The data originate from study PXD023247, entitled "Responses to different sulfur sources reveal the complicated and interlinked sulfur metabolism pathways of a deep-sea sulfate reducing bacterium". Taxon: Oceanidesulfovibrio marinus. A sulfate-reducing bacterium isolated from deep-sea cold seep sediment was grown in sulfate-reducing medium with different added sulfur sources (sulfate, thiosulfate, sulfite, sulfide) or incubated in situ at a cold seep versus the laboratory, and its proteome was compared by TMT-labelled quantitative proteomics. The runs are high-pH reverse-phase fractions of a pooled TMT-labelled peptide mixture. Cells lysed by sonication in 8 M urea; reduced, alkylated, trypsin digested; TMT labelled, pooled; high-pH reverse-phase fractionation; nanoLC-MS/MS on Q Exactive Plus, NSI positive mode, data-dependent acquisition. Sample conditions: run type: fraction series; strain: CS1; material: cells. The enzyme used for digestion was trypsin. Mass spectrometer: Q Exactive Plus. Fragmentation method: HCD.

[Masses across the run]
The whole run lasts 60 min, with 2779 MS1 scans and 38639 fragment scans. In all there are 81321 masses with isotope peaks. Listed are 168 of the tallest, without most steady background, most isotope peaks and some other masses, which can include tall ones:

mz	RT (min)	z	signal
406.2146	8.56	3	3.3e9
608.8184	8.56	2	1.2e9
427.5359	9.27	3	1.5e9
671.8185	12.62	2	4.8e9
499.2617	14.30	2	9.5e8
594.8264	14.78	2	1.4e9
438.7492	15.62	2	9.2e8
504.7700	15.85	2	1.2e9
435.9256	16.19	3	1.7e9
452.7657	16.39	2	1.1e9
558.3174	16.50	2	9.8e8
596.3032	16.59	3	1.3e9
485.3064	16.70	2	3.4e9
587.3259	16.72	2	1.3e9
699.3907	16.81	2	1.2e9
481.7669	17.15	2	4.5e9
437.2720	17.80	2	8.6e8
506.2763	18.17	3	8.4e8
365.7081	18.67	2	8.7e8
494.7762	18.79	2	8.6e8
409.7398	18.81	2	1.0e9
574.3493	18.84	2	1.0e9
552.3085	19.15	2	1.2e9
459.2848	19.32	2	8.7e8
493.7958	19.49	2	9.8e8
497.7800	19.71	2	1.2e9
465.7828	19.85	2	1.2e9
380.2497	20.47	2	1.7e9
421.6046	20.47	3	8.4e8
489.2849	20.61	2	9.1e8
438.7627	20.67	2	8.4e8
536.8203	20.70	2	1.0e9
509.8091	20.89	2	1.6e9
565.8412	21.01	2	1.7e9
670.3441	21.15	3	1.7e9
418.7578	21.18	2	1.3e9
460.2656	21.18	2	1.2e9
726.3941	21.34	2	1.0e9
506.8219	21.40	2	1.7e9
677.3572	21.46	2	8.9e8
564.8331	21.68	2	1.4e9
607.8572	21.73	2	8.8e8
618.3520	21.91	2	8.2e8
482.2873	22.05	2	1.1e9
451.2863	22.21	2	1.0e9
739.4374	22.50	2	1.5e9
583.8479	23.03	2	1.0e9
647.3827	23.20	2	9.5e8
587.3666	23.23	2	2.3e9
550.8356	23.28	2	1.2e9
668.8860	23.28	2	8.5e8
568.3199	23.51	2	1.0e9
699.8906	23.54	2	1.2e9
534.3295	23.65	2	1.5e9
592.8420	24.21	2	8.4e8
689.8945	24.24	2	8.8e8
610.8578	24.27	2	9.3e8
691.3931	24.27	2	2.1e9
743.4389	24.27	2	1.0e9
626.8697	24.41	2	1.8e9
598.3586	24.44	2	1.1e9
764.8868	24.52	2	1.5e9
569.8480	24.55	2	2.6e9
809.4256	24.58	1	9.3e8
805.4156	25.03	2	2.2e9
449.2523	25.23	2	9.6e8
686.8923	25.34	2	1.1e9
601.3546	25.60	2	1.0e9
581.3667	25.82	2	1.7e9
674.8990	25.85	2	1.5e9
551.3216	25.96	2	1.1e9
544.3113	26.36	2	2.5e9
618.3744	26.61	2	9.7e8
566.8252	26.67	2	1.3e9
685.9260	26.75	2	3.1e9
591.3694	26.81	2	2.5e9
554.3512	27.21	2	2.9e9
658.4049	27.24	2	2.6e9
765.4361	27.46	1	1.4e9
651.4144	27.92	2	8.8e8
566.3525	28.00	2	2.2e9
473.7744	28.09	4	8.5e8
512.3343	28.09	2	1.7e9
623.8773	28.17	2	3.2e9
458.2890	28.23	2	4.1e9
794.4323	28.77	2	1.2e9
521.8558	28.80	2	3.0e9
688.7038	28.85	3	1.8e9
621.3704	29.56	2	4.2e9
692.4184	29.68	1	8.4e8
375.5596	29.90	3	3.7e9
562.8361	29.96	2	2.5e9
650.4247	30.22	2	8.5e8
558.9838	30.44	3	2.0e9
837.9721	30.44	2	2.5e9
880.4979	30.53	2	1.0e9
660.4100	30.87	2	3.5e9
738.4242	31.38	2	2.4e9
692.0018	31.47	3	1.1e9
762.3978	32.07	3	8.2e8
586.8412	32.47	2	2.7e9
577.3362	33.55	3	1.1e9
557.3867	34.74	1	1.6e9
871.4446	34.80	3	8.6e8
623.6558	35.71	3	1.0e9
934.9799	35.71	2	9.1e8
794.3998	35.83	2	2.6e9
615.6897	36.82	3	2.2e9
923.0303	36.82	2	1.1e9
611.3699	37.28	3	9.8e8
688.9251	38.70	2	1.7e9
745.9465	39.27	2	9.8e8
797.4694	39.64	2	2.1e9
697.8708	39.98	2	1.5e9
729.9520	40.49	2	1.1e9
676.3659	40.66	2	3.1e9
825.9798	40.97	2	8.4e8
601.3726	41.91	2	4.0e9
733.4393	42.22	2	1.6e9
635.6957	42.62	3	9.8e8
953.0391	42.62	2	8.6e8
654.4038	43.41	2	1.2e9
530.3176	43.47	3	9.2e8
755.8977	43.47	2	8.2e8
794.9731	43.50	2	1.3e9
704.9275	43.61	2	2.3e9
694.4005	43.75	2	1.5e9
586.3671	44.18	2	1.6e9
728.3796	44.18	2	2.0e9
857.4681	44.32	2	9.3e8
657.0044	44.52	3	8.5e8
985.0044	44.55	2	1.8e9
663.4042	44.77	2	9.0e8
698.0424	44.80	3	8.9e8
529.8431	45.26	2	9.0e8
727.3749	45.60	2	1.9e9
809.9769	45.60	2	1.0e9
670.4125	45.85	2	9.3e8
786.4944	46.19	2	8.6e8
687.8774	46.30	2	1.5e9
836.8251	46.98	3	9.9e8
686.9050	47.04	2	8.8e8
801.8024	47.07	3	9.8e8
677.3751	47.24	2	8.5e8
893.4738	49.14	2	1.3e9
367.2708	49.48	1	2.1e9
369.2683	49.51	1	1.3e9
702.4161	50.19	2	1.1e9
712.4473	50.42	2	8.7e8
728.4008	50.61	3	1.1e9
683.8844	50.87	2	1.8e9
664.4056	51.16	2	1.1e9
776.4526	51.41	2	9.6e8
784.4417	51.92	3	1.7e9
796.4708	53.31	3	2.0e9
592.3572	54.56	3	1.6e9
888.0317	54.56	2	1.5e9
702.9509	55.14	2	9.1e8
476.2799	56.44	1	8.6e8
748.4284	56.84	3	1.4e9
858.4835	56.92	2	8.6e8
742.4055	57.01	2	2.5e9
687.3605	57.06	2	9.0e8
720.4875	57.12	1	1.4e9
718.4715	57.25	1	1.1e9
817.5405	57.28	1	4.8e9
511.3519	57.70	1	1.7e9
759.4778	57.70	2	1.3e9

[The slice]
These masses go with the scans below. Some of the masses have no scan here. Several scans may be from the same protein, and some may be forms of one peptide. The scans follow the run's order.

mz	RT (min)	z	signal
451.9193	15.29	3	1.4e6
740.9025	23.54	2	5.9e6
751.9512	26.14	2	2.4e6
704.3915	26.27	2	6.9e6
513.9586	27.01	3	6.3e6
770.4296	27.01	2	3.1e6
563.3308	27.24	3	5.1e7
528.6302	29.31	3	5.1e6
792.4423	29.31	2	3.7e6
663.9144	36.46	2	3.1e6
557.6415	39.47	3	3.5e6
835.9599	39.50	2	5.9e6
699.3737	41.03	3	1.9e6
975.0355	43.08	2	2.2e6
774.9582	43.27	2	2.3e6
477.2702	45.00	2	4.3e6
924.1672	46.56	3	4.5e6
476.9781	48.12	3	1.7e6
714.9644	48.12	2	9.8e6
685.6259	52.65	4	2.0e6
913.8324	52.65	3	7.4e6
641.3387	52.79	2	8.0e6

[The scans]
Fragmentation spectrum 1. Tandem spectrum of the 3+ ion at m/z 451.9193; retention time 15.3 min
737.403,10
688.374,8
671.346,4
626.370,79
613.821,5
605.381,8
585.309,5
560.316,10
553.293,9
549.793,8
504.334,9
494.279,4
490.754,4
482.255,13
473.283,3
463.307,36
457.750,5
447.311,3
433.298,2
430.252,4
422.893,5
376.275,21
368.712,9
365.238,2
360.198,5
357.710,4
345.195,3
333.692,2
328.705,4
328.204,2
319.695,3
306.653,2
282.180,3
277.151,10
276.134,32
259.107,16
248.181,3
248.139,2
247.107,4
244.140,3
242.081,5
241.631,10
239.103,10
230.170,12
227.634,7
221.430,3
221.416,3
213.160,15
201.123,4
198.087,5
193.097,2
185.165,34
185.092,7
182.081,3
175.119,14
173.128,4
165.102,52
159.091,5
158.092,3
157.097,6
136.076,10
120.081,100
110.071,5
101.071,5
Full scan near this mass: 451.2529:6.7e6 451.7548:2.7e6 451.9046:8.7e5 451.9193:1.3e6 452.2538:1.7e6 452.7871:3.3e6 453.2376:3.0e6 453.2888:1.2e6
Hits:
* [+229.1629]-DHALQSLNAR, probability 90%
Identified fragments: 101.071 -> imm(Q) | 110.071 -> imm(H) | 158.092 -> y1-NH3 | 175.119 -> y1 | 230.170 -> intact tag | 241.631 -> b2++ | 277.151 -> b3++ | 333.692 -> b4++ | 345.195 -> b1 | 360.198 -> y3 | 473.283 -> y4 | 482.255 -> b2 | 553.293 -> b3 | 560.316 -> y5 | 671.346 -> y6-NH3 | 688.374 -> y6

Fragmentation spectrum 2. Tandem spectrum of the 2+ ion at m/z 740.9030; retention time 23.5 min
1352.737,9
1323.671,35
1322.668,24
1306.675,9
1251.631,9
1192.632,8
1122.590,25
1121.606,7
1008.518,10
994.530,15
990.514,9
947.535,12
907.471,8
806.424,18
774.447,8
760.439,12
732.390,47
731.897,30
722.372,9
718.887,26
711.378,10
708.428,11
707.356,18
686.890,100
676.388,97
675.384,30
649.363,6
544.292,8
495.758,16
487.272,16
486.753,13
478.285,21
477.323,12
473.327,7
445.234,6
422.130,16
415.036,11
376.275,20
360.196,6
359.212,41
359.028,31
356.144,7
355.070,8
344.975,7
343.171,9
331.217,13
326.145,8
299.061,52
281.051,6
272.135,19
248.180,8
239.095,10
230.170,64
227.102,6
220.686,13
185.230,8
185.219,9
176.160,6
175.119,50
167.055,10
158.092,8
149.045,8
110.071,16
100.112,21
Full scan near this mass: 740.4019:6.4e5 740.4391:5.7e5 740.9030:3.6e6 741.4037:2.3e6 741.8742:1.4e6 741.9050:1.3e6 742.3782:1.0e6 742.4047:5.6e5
Hits:
* [+229.1629]-EQGYVTTLANR, probability 99%
Identified fragments: 158.092 -> y1-NH3 | 175.119 -> y1 | 230.170 -> intact tag | 272.135 -> y2-NH3 | 331.217 -> a1 | 343.171 -> y3-NH3 | 359.212 -> b1 | 360.196 -> y3 | 487.272 -> b2 | 544.292 -> b3 | 675.384 -> y6 | 707.356 -> b4 | 731.897 -> p-H2O++ | 732.390 -> p-NH3++ | 774.447 -> y7 | 806.424 -> b5 | 907.471 -> b6 | 990.514 -> b7-H2O | 994.530 -> y9 | 1008.518 -> b7 | 1121.606 -> b8 | 1122.590 -> y10 | 1192.632 -> b9 | 1306.675 -> b10

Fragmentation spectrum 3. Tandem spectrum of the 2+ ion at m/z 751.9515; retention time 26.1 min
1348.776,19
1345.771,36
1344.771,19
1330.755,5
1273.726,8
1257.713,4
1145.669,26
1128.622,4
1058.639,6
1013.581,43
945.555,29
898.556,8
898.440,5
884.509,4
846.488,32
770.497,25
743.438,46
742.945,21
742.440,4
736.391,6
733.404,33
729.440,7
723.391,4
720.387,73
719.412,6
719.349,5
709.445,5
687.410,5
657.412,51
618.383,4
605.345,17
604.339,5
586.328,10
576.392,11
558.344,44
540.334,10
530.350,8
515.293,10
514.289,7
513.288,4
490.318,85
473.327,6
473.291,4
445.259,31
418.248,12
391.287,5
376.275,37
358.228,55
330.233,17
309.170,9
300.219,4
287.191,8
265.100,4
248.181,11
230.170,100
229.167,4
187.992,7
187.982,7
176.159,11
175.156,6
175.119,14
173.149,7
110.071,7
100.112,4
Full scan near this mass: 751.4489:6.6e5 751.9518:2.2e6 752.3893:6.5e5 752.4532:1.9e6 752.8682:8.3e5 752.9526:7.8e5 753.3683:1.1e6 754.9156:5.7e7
Hits:
* [+229.1629]-QSIVIQDNK[+229.1629], probability 99%
Identified fragments: 230.170 -> intact tag | 330.233 -> a1 | 358.228 -> b1 | 376.275 -> y1 | 445.259 -> b2 | 490.318 -> y2 | 530.350 -> a3 | 540.334 -> b3-H2O | 558.344 -> b3 | 605.345 -> y3 | 657.412 -> b4 | 733.404 -> y4 | 742.945 -> p-H2O++ | 743.438 -> p-NH3++ | 770.497 -> b5 | 846.488 -> y5 | 898.556 -> b6 | 945.555 -> y6 | 1013.581 -> b7 | 1058.639 -> y7 | 1145.669 -> y8

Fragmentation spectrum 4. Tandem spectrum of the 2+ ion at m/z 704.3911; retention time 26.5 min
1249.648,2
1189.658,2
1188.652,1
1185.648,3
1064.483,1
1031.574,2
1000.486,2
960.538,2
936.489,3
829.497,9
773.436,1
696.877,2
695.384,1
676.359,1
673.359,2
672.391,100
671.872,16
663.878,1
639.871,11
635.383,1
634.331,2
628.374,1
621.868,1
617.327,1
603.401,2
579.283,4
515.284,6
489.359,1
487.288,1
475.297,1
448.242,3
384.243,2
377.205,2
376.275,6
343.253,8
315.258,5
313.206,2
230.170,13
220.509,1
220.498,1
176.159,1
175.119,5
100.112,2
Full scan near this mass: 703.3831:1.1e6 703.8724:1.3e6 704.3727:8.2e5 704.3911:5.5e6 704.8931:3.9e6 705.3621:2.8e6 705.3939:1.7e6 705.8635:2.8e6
Hits:
* [+229.1629]-M[+15.9949]AMPENLK[+229.1629], probability 90%
Identified fragments: 230.170 -> intact tag | 376.275 -> y1 | 377.205 -> b1 | 384.243 -> b2-CH4SO | 448.242 -> b2 | 489.359 -> y2 | 515.284 -> b3-CH4SO | 579.283 -> b3 | 603.401 -> y3 | 672.391 -> p-CH4SO++ | 695.384 -> p-H2O++ | 829.497 -> y5 | 960.538 -> y6 | 1031.574 -> y7

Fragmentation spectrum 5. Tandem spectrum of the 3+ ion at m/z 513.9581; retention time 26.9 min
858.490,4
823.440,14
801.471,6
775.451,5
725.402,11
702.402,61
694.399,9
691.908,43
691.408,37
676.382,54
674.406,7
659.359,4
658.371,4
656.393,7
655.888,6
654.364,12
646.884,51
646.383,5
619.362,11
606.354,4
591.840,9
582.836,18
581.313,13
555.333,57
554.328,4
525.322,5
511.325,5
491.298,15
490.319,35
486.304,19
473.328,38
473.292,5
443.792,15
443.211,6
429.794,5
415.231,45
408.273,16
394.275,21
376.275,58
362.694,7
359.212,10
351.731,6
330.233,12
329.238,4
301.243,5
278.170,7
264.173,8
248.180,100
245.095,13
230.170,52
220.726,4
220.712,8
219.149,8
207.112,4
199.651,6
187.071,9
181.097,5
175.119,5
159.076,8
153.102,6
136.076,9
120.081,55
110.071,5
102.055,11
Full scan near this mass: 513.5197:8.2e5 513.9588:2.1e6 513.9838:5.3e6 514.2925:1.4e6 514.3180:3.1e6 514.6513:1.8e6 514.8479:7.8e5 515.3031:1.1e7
Hits:
* [+229.1629]-STYLEPM[+15.9949]PK[+229.1629], probability 90%
Identified fragments: 102.055 -> imm(E) | 136.076 -> imm(Y) | 230.170 -> intact tag | 359.212 -> y4++ | 376.275 -> y1 | 473.328 -> y2 | 581.313 -> b3 | 676.382 -> b4-H2O | 694.399 -> b4 | 823.440 -> b5

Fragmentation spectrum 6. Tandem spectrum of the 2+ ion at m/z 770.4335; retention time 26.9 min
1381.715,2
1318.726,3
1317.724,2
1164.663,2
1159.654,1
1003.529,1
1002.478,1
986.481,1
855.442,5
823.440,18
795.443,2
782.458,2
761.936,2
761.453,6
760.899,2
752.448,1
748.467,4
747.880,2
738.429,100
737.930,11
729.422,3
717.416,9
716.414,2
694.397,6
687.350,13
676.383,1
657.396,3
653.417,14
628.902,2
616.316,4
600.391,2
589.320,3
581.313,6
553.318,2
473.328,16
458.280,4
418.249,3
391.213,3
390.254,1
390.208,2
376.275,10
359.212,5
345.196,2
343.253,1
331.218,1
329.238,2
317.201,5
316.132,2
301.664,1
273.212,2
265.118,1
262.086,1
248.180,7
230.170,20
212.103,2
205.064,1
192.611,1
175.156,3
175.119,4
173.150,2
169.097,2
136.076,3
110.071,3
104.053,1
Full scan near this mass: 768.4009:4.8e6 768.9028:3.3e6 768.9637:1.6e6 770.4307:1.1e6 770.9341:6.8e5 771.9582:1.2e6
Same neutral mass as scan 5, in a different charge state and at about the same time. The peaks in common include scan 5's b3, b4, b5, y1, y2 and y4++.
Hits:
* [+229.1629]-STYLEPM[+15.9949]PK[+229.1629], probability 90%
Identified fragments: 104.053 -> imm(M) | 136.076 -> imm(Y) | 230.170 -> intact tag | 317.201 -> b1 | 359.212 -> y4++ | 376.275 -> y1 | 390.254 -> a2 | 418.249 -> b2 | 473.328 -> y2 | 553.318 -> a3 | 581.313 -> b3 | 653.417 -> y4-CH4SO | 676.383 -> b4-H2O | 694.397 -> b4 | 717.416 -> y4 | 738.429 -> p-CH4SO++ | 782.458 -> y5-CH4SO | 795.443 -> a5 | 823.440 -> b5 | 1003.529 -> b7-CH4SO | 1159.654 -> y8-CH4SO

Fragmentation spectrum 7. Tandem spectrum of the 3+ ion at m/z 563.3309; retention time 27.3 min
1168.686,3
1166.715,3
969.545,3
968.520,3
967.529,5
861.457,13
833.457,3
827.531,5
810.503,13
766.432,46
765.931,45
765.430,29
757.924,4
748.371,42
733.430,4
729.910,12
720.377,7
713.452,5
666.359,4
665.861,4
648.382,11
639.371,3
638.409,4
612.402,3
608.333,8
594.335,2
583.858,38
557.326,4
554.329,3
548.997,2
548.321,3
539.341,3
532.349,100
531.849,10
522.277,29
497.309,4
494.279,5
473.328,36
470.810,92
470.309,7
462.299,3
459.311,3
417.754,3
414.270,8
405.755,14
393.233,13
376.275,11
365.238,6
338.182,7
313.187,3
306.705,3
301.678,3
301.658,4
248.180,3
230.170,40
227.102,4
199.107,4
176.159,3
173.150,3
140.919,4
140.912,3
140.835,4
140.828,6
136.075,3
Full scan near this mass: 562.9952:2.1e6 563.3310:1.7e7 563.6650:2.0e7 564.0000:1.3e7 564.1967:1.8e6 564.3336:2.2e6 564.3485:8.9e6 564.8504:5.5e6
Hits:
* [+229.1629]-YEPELPTRPK[+229.1629], probability 99%
Identified fragments: 136.075 -> imm(Y) | 199.107 -> int PT | 227.102 -> int EP | 230.170 -> intact tag | 306.705 -> y3-NH3++ | 365.238 -> a1 | 376.275 -> y1 | 393.233 -> b1 | 405.755 -> y5-NH3++ | 414.270 -> y5++ | 462.299 -> y6-NH3++ | 470.810 -> y6++ | 473.328 -> y2 | 494.279 -> a2 | 522.277 -> b2 | 557.326 -> p-H2O+++ | 583.858 -> y8++ | 608.333 -> b8++ | 612.402 -> y3-NH3 | 639.371 -> y9-H2O++ | 648.382 -> y9++ | 713.452 -> y4-NH3 | 720.377 -> a4 | 748.371 -> b4 | 810.503 -> y5-NH3 | 827.531 -> y5 | 833.457 -> a5 | 861.457 -> b5 | 1166.715 -> y8

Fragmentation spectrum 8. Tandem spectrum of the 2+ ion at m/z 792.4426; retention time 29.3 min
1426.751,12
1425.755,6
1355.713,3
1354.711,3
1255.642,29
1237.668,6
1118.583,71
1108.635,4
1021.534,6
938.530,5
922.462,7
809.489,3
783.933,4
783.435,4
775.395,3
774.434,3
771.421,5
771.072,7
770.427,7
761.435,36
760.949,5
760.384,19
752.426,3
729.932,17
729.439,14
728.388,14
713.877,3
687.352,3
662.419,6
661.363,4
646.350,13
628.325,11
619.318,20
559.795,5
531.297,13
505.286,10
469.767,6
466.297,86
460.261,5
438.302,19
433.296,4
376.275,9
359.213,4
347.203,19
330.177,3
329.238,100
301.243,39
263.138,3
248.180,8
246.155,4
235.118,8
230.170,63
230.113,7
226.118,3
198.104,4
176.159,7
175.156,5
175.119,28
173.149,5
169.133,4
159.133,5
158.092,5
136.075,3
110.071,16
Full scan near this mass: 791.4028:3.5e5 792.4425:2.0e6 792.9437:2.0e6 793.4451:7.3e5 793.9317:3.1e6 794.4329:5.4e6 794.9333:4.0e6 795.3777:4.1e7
Hits:
* [+229.1629]-VHPVFEAVETAR, probability 99%
Identified fragments: 110.071 -> imm(H) | 158.092 -> y1-NH3 | 175.119 -> y1 | 230.170 -> intact tag | 235.118 -> int HP | 246.155 -> y2 | 301.243 -> a1 | 329.238 -> b1 | 330.177 -> y3-NH3 | 347.203 -> y3 | 438.302 -> a2 | 466.297 -> b2 | 469.767 -> b6++ | 505.286 -> b7++ | 559.795 -> y10++ | 619.318 -> y11-H2O++ | 628.325 -> y11++ | 646.350 -> y6 | 662.419 -> b4 | 775.395 -> y7 | 783.435 -> p-H2O++ | 783.933 -> p-NH3++ | 809.489 -> b5 | 922.462 -> y8 | 938.530 -> b6 | 1021.534 -> y9 | 1108.635 -> b8 | 1118.583 -> y10 | 1237.668 -> b9 | 1255.642 -> y11

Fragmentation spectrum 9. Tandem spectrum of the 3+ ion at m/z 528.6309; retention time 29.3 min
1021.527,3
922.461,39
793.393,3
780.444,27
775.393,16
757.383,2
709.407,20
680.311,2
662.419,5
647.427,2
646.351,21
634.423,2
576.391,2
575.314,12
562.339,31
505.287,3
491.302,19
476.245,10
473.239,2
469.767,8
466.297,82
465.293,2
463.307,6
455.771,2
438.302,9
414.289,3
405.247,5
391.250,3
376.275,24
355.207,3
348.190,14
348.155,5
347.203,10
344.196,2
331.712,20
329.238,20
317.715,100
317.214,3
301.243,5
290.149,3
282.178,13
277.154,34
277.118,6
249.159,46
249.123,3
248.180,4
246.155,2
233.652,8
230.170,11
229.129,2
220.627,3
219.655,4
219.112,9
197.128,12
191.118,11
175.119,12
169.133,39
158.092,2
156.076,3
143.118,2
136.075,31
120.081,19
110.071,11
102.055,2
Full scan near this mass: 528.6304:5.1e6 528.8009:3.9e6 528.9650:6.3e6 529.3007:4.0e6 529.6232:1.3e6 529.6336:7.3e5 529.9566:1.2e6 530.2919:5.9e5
The same neutral mass as scan 8, in a different charge state and at about the same time. Recurring here: that scan's b7++, y1, y2, y3, y6, y7, y8 and y9.
Hits:
* [+229.1629]-VHPVFEAVETAR, probability 99%
Identified fragments: 102.055 -> imm(E) | 110.071 -> imm(H) | 120.081 -> imm(F) | 158.092 -> y1-NH3 | 169.133 -> int PV-CO | 175.119 -> y1 | 197.128 -> int PV | 229.129 -> y2-NH3 | 230.170 -> intact tag | 233.652 -> b2++ | 246.155 -> y2 | 249.123 -> int FE-CO | 277.118 -> int FE | 282.178 -> b3++ | 301.243 -> a1 | 329.238 -> b1 | 331.712 -> b4++ | 344.196 -> int PVF | 347.203 -> y3 | 348.155 -> int FEA | 405.247 -> b5++ | 438.302 -> a2 | 466.297 -> b2 | 469.767 -> b6++ | 473.239 -> int PVFE | 476.245 -> y4 | 505.287 -> b7++ | 575.314 -> y5 | 634.423 -> a4 | 646.351 -> y6 | 662.419 -> b4 | 757.383 -> y7-H2O | 775.393 -> y7 | 922.461 -> y8 | 1021.527 -> y9

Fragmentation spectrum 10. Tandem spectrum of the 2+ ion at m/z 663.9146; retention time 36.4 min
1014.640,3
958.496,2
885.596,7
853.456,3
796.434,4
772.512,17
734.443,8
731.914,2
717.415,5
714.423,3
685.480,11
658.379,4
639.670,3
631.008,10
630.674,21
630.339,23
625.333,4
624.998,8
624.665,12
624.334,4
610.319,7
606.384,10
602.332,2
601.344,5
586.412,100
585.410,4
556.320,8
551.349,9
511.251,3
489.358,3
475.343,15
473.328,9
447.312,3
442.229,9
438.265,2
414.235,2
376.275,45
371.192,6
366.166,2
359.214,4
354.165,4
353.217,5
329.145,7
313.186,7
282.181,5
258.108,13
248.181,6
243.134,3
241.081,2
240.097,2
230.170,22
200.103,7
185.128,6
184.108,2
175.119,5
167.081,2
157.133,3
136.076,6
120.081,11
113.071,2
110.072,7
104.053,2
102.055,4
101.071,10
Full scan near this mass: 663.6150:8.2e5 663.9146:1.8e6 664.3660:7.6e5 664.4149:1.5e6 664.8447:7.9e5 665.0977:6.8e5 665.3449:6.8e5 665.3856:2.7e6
Hits:
* LAQELSVPLK[+229.1629], probability 99%
Identified fragments: 101.071 -> imm(Q) | 102.055 -> imm(E) | 157.133 -> a2 | 185.128 -> b2 | 230.170 -> intact tag | 313.186 -> b3 | 329.145 -> int AQE | 371.192 -> int QEL | 376.275 -> y1 | 414.235 -> a4 | 442.229 -> b4 | 489.358 -> y2 | 586.412 -> y3 | 624.334 -> b6-H2O | 685.480 -> y4 | 772.512 -> y5 | 885.596 -> y6 | 1014.640 -> y7

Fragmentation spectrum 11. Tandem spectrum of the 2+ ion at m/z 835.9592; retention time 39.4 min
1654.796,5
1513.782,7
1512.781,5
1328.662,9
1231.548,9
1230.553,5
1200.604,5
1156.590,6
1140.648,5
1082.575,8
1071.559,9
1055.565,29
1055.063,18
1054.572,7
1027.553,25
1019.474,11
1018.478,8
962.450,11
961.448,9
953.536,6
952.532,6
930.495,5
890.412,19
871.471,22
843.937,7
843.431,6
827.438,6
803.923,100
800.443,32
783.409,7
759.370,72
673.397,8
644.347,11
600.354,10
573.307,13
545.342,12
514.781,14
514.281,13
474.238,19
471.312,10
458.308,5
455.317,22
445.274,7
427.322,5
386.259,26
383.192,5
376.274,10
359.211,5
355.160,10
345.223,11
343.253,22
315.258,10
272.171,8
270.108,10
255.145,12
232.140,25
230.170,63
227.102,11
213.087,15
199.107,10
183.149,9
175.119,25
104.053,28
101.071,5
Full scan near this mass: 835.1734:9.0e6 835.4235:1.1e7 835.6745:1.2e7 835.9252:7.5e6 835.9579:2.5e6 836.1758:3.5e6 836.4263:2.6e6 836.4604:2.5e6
Hits:
* [+229.1629]-IQEGVN[+0.9840]GVIQMPR, probability 98%
Identified fragments: 101.071 -> imm(Q) | 104.053 -> imm(M) | 175.119 -> y1 | 230.170 -> intact tag | 255.145 -> y2-NH3 | 272.171 -> y2 | 315.258 -> a1 | 343.253 -> b1 | 471.312 -> b2 | 600.354 -> b3 | 783.409 -> y7-NH3 | 800.443 -> y7 | 827.438 -> p-NH3++ | 871.471 -> b6 | 1027.553 -> b8 | 1071.559 -> y10 | 1140.648 -> b9 | 1200.604 -> y11 | 1328.662 -> y12

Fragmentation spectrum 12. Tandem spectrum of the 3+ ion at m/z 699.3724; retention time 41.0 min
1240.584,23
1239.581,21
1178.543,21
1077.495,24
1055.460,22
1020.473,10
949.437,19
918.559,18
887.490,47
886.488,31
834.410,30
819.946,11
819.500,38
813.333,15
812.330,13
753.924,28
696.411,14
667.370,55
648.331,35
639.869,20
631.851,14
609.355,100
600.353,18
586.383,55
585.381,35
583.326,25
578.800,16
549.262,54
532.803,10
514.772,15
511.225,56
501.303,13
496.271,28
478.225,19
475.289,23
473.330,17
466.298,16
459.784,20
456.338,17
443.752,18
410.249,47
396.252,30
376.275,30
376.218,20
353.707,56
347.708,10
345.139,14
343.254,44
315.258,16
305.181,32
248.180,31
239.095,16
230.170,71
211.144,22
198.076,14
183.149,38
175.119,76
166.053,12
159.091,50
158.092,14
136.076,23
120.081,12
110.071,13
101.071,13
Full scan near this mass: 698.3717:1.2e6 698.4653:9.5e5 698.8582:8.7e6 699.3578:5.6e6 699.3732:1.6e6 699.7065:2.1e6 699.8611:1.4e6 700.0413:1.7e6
Hits:
* [+229.1629]-HELPIVTGADWVASTDR, probability 99%
Identified fragments: 110.071 -> imm(H) | 158.092 -> y1-NH3 | 159.091 -> imm(W) | 175.119 -> y1 | 183.149 -> int LP-CO | 211.144 -> int LP | 230.170 -> intact tag | 305.181 -> b3++ | 345.139 -> int TGAD | 353.707 -> b4++ | 410.249 -> b5++ | 459.784 -> b6++ | 478.225 -> y4 | 496.271 -> b2 | 501.303 -> b7-H2O++ | 549.262 -> y5 | 609.355 -> b3 | 631.851 -> b10++ | 648.331 -> y6 | 834.410 -> y7 | 918.559 -> b6 | 949.437 -> y8 | 1020.473 -> y9 | 1077.495 -> y10 | 1178.543 -> y11

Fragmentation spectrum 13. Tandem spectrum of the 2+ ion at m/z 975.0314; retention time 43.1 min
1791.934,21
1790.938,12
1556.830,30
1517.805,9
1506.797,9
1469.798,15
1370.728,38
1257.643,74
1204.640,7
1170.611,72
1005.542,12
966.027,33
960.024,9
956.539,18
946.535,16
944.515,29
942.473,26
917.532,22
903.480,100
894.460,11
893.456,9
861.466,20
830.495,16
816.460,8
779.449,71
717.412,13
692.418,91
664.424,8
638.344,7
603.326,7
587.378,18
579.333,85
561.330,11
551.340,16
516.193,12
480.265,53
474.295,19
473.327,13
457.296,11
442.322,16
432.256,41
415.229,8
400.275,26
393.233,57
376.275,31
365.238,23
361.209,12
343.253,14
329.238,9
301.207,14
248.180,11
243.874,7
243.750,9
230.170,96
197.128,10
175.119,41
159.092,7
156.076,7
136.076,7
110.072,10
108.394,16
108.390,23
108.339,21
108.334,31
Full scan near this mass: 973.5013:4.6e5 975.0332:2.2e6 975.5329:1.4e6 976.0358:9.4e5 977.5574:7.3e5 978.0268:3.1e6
Hits:
* [+229.1629]-YSVISPEGAAAIESGIR, probability 99%
Identified fragments: 136.076 -> imm(Y) | 175.119 -> y1 | 230.170 -> intact tag | 365.238 -> a1 | 393.233 -> b1 | 415.229 -> y4-NH3 | 432.256 -> y4 | 480.265 -> b2 | 551.340 -> a3 | 579.333 -> b3 | 664.424 -> a4 | 692.418 -> b4 | 779.449 -> b5 | 816.460 -> y8 | 944.515 -> y10 | 966.027 -> p-H2O++ | 1005.542 -> b7 | 1170.611 -> y12 | 1204.640 -> b10 | 1257.643 -> y13 | 1370.728 -> y14 | 1469.798 -> y15 | 1517.805 -> b13 | 1556.830 -> y16

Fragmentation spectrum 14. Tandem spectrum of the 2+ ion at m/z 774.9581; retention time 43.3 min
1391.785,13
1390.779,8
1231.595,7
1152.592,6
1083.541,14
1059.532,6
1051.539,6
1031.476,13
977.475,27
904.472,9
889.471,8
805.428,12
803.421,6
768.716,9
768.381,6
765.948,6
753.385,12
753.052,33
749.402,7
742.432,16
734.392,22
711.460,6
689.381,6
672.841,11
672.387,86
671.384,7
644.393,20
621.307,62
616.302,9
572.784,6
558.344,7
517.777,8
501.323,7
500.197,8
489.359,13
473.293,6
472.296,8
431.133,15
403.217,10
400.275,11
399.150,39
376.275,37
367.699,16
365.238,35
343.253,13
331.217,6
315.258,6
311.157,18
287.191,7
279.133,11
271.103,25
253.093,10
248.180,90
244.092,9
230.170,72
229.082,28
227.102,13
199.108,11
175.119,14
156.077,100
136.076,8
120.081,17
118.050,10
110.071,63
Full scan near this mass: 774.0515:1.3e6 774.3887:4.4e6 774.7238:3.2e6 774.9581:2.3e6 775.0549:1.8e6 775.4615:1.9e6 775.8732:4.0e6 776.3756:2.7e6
Hits:
* [+229.1629]-GMATVIELEK[+229.1629], probability 25%
* [+229.1629]-LEDPQFTIK[+229.1629], probability 5%
The fragments do not clearly separate these candidates.
Identified fragments for the first candidate: 230.170 -> intact tag | 287.191 -> b1 | 376.275 -> y1 | 671.384 -> b5-H2O | 689.381 -> b5 | 765.948 -> p-H2O++

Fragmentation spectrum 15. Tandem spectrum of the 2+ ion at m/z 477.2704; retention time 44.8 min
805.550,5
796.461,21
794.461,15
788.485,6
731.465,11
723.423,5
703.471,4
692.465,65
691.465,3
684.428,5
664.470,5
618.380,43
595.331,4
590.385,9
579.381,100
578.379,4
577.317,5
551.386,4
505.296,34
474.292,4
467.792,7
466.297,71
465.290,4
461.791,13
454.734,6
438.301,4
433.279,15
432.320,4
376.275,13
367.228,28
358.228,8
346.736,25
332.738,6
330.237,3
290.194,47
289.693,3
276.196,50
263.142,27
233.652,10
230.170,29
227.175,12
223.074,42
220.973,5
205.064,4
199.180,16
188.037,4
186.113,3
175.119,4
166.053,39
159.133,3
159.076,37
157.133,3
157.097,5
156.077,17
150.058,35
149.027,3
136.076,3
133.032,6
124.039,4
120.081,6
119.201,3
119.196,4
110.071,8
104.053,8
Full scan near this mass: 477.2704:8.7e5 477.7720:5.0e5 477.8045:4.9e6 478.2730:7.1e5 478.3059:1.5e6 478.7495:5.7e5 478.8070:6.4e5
Hits:
* [+229.1629]-GAFLLGM[+15.9949], probability 98%
Identified fragments: 104.053 -> imm(M) | 120.081 -> imm(F) | 159.076 -> y2-CH4SO | 166.053 -> y1 | 205.064 -> y2-H2O | 223.074 -> y2 | 230.170 -> intact tag | 330.237 -> a2 | 358.228 -> b2 | 505.296 -> b3 | 590.385 -> a4 | 618.380 -> b4 | 703.471 -> a5 | 731.465 -> b5 | 788.485 -> b6

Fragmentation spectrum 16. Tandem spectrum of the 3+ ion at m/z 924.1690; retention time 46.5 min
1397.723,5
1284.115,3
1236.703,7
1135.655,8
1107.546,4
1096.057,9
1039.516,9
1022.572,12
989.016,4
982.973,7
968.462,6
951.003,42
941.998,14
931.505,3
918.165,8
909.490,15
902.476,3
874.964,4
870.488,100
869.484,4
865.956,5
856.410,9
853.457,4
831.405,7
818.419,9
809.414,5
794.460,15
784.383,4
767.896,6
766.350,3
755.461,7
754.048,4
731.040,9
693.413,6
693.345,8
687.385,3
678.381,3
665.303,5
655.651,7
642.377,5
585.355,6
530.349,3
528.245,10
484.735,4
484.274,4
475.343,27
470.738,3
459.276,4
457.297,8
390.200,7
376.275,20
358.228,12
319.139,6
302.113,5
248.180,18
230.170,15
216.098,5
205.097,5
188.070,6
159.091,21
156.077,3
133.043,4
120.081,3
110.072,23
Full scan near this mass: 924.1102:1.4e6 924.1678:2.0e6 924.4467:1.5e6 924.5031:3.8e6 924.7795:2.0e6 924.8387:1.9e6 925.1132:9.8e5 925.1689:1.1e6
Hits:
* [+229.1629]-QVQGIDPPFADHTLIDTW[+31.9898]VK[+229.1629], probability 90%
Identified fragments: 110.072 -> imm(H) | 120.081 -> imm(F) | 159.091 -> imm(W) | 230.170 -> intact tag | 358.228 -> b1 | 376.275 -> y1 | 457.297 -> b2 | 475.343 -> y2 | 528.245 -> int PPFAD | 585.355 -> b3 | 642.377 -> b4 | 665.303 -> int PPFADH | 678.381 -> y9-H2O++ | 687.385 -> y9++ | 693.413 -> y3 | 755.461 -> b5 | 767.896 -> b12++ | 794.460 -> y4 | 809.414 -> b13-H2O++ | 818.419 -> b13++ | 853.457 -> b6-NH3 | 865.956 -> b14-H2O++ | 870.488 -> b6 | 874.964 -> b14++ | 902.476 -> y13++ | 909.490 -> y5 | 918.165 -> p-H2O+++ | 931.505 -> b15++ | 941.998 -> y14-H2O++ | 951.003 -> y14++ | 989.016 -> b16++ | 1022.572 -> y6 | 1135.655 -> y7 | 1236.703 -> y8 | 1397.723 -> b11

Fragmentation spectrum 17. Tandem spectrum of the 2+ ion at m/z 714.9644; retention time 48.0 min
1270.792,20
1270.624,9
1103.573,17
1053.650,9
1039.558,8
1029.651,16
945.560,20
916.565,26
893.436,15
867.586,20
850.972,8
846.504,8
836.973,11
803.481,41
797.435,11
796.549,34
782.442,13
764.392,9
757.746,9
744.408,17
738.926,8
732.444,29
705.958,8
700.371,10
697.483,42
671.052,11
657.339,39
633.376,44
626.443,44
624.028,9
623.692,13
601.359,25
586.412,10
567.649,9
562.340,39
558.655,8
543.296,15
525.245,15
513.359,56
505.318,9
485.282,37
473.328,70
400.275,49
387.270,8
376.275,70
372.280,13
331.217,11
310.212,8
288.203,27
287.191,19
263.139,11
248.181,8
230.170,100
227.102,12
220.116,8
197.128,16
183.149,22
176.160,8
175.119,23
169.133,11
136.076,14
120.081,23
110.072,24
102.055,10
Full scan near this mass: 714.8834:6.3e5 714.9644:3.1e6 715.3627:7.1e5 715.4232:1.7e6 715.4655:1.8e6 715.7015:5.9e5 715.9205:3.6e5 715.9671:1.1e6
Hits:
* [+229.1629]-GLLLAVAGEK[+229.1629], probability 99%
Identified fragments: 102.055 -> imm(E) | 230.170 -> intact tag | 287.191 -> b1 | 372.280 -> a2 | 376.275 -> y1 | 400.275 -> b2 | 505.318 -> y2 | 513.359 -> b3 | 562.340 -> y3 | 626.443 -> b4 | 633.376 -> y4 | 697.483 -> b5 | 705.958 -> p-H2O++ | 732.444 -> y5 | 796.549 -> b6 | 803.481 -> y6 | 867.586 -> b7 | 916.565 -> y7 | 1029.651 -> y8 | 1053.650 -> b9
Probably mixed in: [+229.1629]-TPDNPEGTPIEVFDDLR (3+), giving 175.119 -> y1 | 288.203 -> y2 | 543.296 -> b3 | 657.339 -> b4 | 764.392 -> y6 | 893.436 -> y7 | 1103.573 -> y9

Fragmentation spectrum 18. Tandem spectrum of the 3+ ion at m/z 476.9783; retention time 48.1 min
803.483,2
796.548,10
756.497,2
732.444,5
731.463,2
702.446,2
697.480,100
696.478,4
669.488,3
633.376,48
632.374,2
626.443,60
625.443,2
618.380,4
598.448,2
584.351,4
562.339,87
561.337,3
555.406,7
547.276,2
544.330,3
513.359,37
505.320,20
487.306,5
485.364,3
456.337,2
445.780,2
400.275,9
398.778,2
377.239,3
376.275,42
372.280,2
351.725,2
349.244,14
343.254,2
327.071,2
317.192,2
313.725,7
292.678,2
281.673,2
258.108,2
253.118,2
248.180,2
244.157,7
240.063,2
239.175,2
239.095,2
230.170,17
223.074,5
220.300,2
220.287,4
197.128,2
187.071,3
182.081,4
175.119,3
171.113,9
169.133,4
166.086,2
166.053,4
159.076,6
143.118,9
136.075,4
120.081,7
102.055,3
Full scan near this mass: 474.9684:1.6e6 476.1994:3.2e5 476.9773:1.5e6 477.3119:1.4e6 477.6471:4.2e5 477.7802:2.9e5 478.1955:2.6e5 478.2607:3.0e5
The same neutral mass as scan 17, at another charge and at about the same time. Shared peaks include that scan's b5, b6, y1, y2, y3, y4, y5 and y6.
Hits:
* [+229.1629]-GLLLAVAGEK[+229.1629], probability 99%
Identified fragments: 102.055 -> imm(E) | 143.118 -> int AV-CO | 159.076 -> int GE-CO | 171.113 -> int AV | 187.071 -> int GE | 230.170 -> intact tag | 244.157 -> y2-H2O++ | 258.108 -> int AGE | 281.673 -> y3++ | 317.192 -> y4++ | 372.280 -> a2 | 376.275 -> y1 | 400.275 -> b2 | 485.364 -> a3 | 487.306 -> y2-H2O | 505.320 -> y2 | 513.359 -> b3 | 544.330 -> y3-H2O | 562.339 -> y3 | 598.448 -> a4 | 626.443 -> b4 | 633.376 -> y4 | 669.488 -> a5 | 697.480 -> b5 | 732.444 -> y5 | 796.548 -> b6 | 803.483 -> y6

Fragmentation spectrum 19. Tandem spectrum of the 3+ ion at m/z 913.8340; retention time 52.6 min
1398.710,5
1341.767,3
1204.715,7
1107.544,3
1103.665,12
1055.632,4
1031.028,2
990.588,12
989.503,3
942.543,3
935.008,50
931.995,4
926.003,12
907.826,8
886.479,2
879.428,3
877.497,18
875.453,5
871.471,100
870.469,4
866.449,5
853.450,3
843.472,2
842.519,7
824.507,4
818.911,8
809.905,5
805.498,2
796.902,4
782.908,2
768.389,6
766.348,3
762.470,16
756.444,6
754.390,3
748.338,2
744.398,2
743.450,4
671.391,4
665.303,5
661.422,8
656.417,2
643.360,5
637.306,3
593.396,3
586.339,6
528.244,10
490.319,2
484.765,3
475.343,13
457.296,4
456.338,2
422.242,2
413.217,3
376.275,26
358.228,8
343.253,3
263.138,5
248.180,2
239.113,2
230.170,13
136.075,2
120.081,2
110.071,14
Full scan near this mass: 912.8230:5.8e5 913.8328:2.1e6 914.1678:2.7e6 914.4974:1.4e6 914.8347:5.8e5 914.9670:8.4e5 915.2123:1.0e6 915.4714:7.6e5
Against scan 16, the neutral mass is about 31.01 Da lighter. Recurring here: scan 16's b1, b2, y1 and y2.
Hits:
* [+229.1629]-QVQ[+0.9840]GIDPPFADHTLIDTWVK[+229.1629], probability 99%
Identified fragments: 110.071 -> imm(H) | 120.081 -> imm(F) | 230.170 -> intact tag | 239.113 -> int HT | 358.228 -> b1 | 376.275 -> y1 | 413.217 -> int PPFA | 457.296 -> b2 | 475.343 -> y2 | 528.244 -> int PPFAD | 586.339 -> b3 | 643.360 -> b4 | 661.422 -> y3 | 665.303 -> int PPFADH | 671.391 -> y9++ | 756.444 -> b5 | 762.470 -> y4 | 768.389 -> b12++ | 809.905 -> b13-H2O++ | 818.911 -> b13++ | 843.472 -> a6 | 866.449 -> b14-H2O++ | 871.471 -> b6 | 875.453 -> b14++ | 877.497 -> y5 | 886.479 -> y13++ | 907.826 -> p-H2O+++ | 926.003 -> y14-H2O++ | 931.995 -> b15++ | 935.008 -> y14++ | 989.503 -> b16++ | 990.588 -> y6 | 1031.028 -> b17-H2O++ | 1103.665 -> y7 | 1204.715 -> y8 | 1341.767 -> y9 | 1398.710 -> b11

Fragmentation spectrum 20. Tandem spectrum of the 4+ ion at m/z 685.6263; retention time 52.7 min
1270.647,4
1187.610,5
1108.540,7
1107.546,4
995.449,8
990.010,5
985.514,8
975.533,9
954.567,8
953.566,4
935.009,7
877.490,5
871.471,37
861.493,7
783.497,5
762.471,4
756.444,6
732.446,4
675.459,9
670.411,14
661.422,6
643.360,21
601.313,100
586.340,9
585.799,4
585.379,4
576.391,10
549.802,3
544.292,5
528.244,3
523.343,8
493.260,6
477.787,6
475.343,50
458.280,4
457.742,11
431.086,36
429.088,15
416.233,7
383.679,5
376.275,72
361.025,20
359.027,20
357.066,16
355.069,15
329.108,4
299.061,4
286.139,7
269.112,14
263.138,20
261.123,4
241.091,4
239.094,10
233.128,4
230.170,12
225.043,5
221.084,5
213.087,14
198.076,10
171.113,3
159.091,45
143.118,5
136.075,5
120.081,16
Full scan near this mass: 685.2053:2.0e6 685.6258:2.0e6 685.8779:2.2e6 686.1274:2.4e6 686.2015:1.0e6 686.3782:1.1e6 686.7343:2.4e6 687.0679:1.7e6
The same neutral mass as scan 19, in a different charge state and at about the same time. A modification may sit on another residue here, which would move the fragments between the two sites. Recurring here: that scan's b5, b6, y1, y2, y3, y4, y5 and y14++.
Hits:
* [+229.1629]-Q[+0.9840]VQGIDPPFADHTLIDTWVK[+229.1629], probability 95%
Identified fragments: 120.081 -> imm(F) | 159.091 -> imm(W) | 230.170 -> intact tag | 286.139 -> int GID | 376.275 -> y1 | 458.280 -> b2 | 475.343 -> y2 | 528.244 -> int PPFAD | 586.340 -> b3 | 643.360 -> b4 | 661.422 -> y3 | 756.444 -> b5 | 762.471 -> y4 | 871.471 -> b6 | 877.490 -> y5 | 935.009 -> y14++

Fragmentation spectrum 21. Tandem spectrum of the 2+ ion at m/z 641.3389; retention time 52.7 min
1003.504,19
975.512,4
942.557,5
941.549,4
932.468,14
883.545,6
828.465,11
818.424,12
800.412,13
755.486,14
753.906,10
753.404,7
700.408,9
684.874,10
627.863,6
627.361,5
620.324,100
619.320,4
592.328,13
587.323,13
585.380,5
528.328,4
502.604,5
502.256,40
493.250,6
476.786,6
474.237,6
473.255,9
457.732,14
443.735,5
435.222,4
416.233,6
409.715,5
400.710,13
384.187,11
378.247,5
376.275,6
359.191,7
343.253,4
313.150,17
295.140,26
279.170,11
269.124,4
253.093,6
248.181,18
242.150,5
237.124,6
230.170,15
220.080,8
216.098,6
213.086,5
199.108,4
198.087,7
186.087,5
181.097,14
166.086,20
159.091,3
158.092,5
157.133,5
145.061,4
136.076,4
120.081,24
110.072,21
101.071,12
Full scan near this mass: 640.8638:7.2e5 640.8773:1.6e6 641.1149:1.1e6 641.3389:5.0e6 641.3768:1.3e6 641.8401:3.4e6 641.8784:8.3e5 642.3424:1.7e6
Hits:
* [+229.1629]-ADGFPTNALF, probability 99%
Identified fragments: 120.081 -> imm(F) | 166.086 -> y1 | 230.170 -> intact tag | 279.170 -> y2 | 295.140 -> int PTN-H2O | 313.150 -> int PTN | 384.187 -> int PTNA | 416.233 -> b2 | 473.255 -> b3 | 592.328 -> a4 | 620.324 -> b4 | 800.412 -> b6-H2O | 818.424 -> b6 | 932.468 -> b7 | 975.512 -> a8 | 1003.504 -> b8

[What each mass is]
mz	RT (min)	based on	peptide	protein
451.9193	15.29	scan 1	[+229.1629]-DHALQSLNAR	DNA polymerase I (A0ABX6NIY4)
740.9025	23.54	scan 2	[+229.1629]-EQGYVTTLANR	DNA polymerase I (A0ABX6NIY4)
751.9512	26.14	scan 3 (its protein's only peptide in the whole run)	[+229.1629]-QSIVIQDNK[+229.1629]	Uncharacterized protein (A0ABX6NCZ1) (rests on one peptide)
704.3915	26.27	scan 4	[+229.1629]-M[+15.9949]AMPENLK[+229.1629]	DNA polymerase I (A0ABX6NIY4)
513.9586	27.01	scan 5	[+229.1629]-STYLEPM[+15.9949]PK[+229.1629]	DNA polymerase I (A0ABX6NIY4)
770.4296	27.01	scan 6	[+229.1629]-STYLEPM[+15.9949]PK[+229.1629]	DNA polymerase I (A0ABX6NIY4)
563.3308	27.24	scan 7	[+229.1629]-YEPELPTRPK[+229.1629]	DNA polymerase I (A0ABX6NIY4)
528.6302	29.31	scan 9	[+229.1629]-VHPVFEAVETAR	DNA polymerase I (A0ABX6NIY4)
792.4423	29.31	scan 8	[+229.1629]-VHPVFEAVETAR	DNA polymerase I (A0ABX6NIY4)
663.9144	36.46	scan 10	LAQELSVPLK[+229.1629]	DNA polymerase I (A0ABX6NIY4)
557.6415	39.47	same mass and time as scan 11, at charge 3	[+229.1629]-IQEGVN[+0.9840]GVIQMPR	Acetyl-coenzyme A carboxylase carboxyl transferase subunits beta/alpha (A0A6P1ZHS4)
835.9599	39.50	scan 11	[+229.1629]-IQEGVN[+0.9840]GVIQMPR	Acetyl-coenzyme A carboxylase carboxyl transferase subunits beta/alpha (A0A6P1ZHS4)
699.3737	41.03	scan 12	[+229.1629]-HELPIVTGADWVASTDR	Uncharacterized protein (A0A6P1ZLJ5)
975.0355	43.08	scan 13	[+229.1629]-YSVISPEGAAAIESGIR	Acetyl-coenzyme A carboxylase carboxyl transferase subunits beta/alpha (A0A6P1ZHS4)
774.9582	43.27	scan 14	[+229.1629]-GMATVIELEK[+229.1629] (only a guess)	Uncharacterized protein (A0A6P1ZLJ5), if the peptide is right
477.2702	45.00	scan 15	[+229.1629]-GAFLLGM[+15.9949]	Uncharacterized protein (A0A6P1ZLJ5)
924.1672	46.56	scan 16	[+229.1629]-QVQGIDPPFADHTLIDTW[+31.9898]VK[+229.1629]	Uncharacterized protein (A0A6P1ZLJ5)
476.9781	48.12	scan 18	[+229.1629]-GLLLAVAGEK[+229.1629]	DNA polymerase I (A0ABX6NIY4)
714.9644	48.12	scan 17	[+229.1629]-GLLLAVAGEK[+229.1629]	DNA polymerase I (A0ABX6NIY4)
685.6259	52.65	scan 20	[+229.1629]-Q[+0.9840]VQGIDPPFADHTLIDTWVK[+229.1629]	Uncharacterized protein (A0A6P1ZLJ5)
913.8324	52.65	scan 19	[+229.1629]-QVQ[+0.9840]GIDPPFADHTLIDTWVK[+229.1629]	Uncharacterized protein (A0A6P1ZLJ5)
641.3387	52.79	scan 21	[+229.1629]-ADGFPTNALF	DNA polymerase I (A0ABX6NIY4)

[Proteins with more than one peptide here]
- Scans 1, 2, 4, 5, 6, 7, 8, 9, 10, 17, 18 and 21: 9 peptides of DNA polymerase I (E8L03_15100, A0ABX6NIY4). These scans cover residues 36-45, 87-94, 348-357, 390-401, 428-437, 575-583, 710-719, 748-758 and 803-812 of its 871 residues.
- Scans 11 and 13: 2 peptides of Acetyl-coenzyme A carboxylase carboxyl transferase subunits beta/alpha (DQK91_13290, A0A6P1ZHS4). These scans cover residues 242-258 and 637-649 of its 755 residues.
- Scans 12, 15, 16, 19 and 20: 3 peptides of Uncharacterized protein (DQK91_06495, A0A6P1ZLJ5). These scans cover residues 28-44, 47-53 and 62-81 of its 129 residues. Scan 14 may belong here too.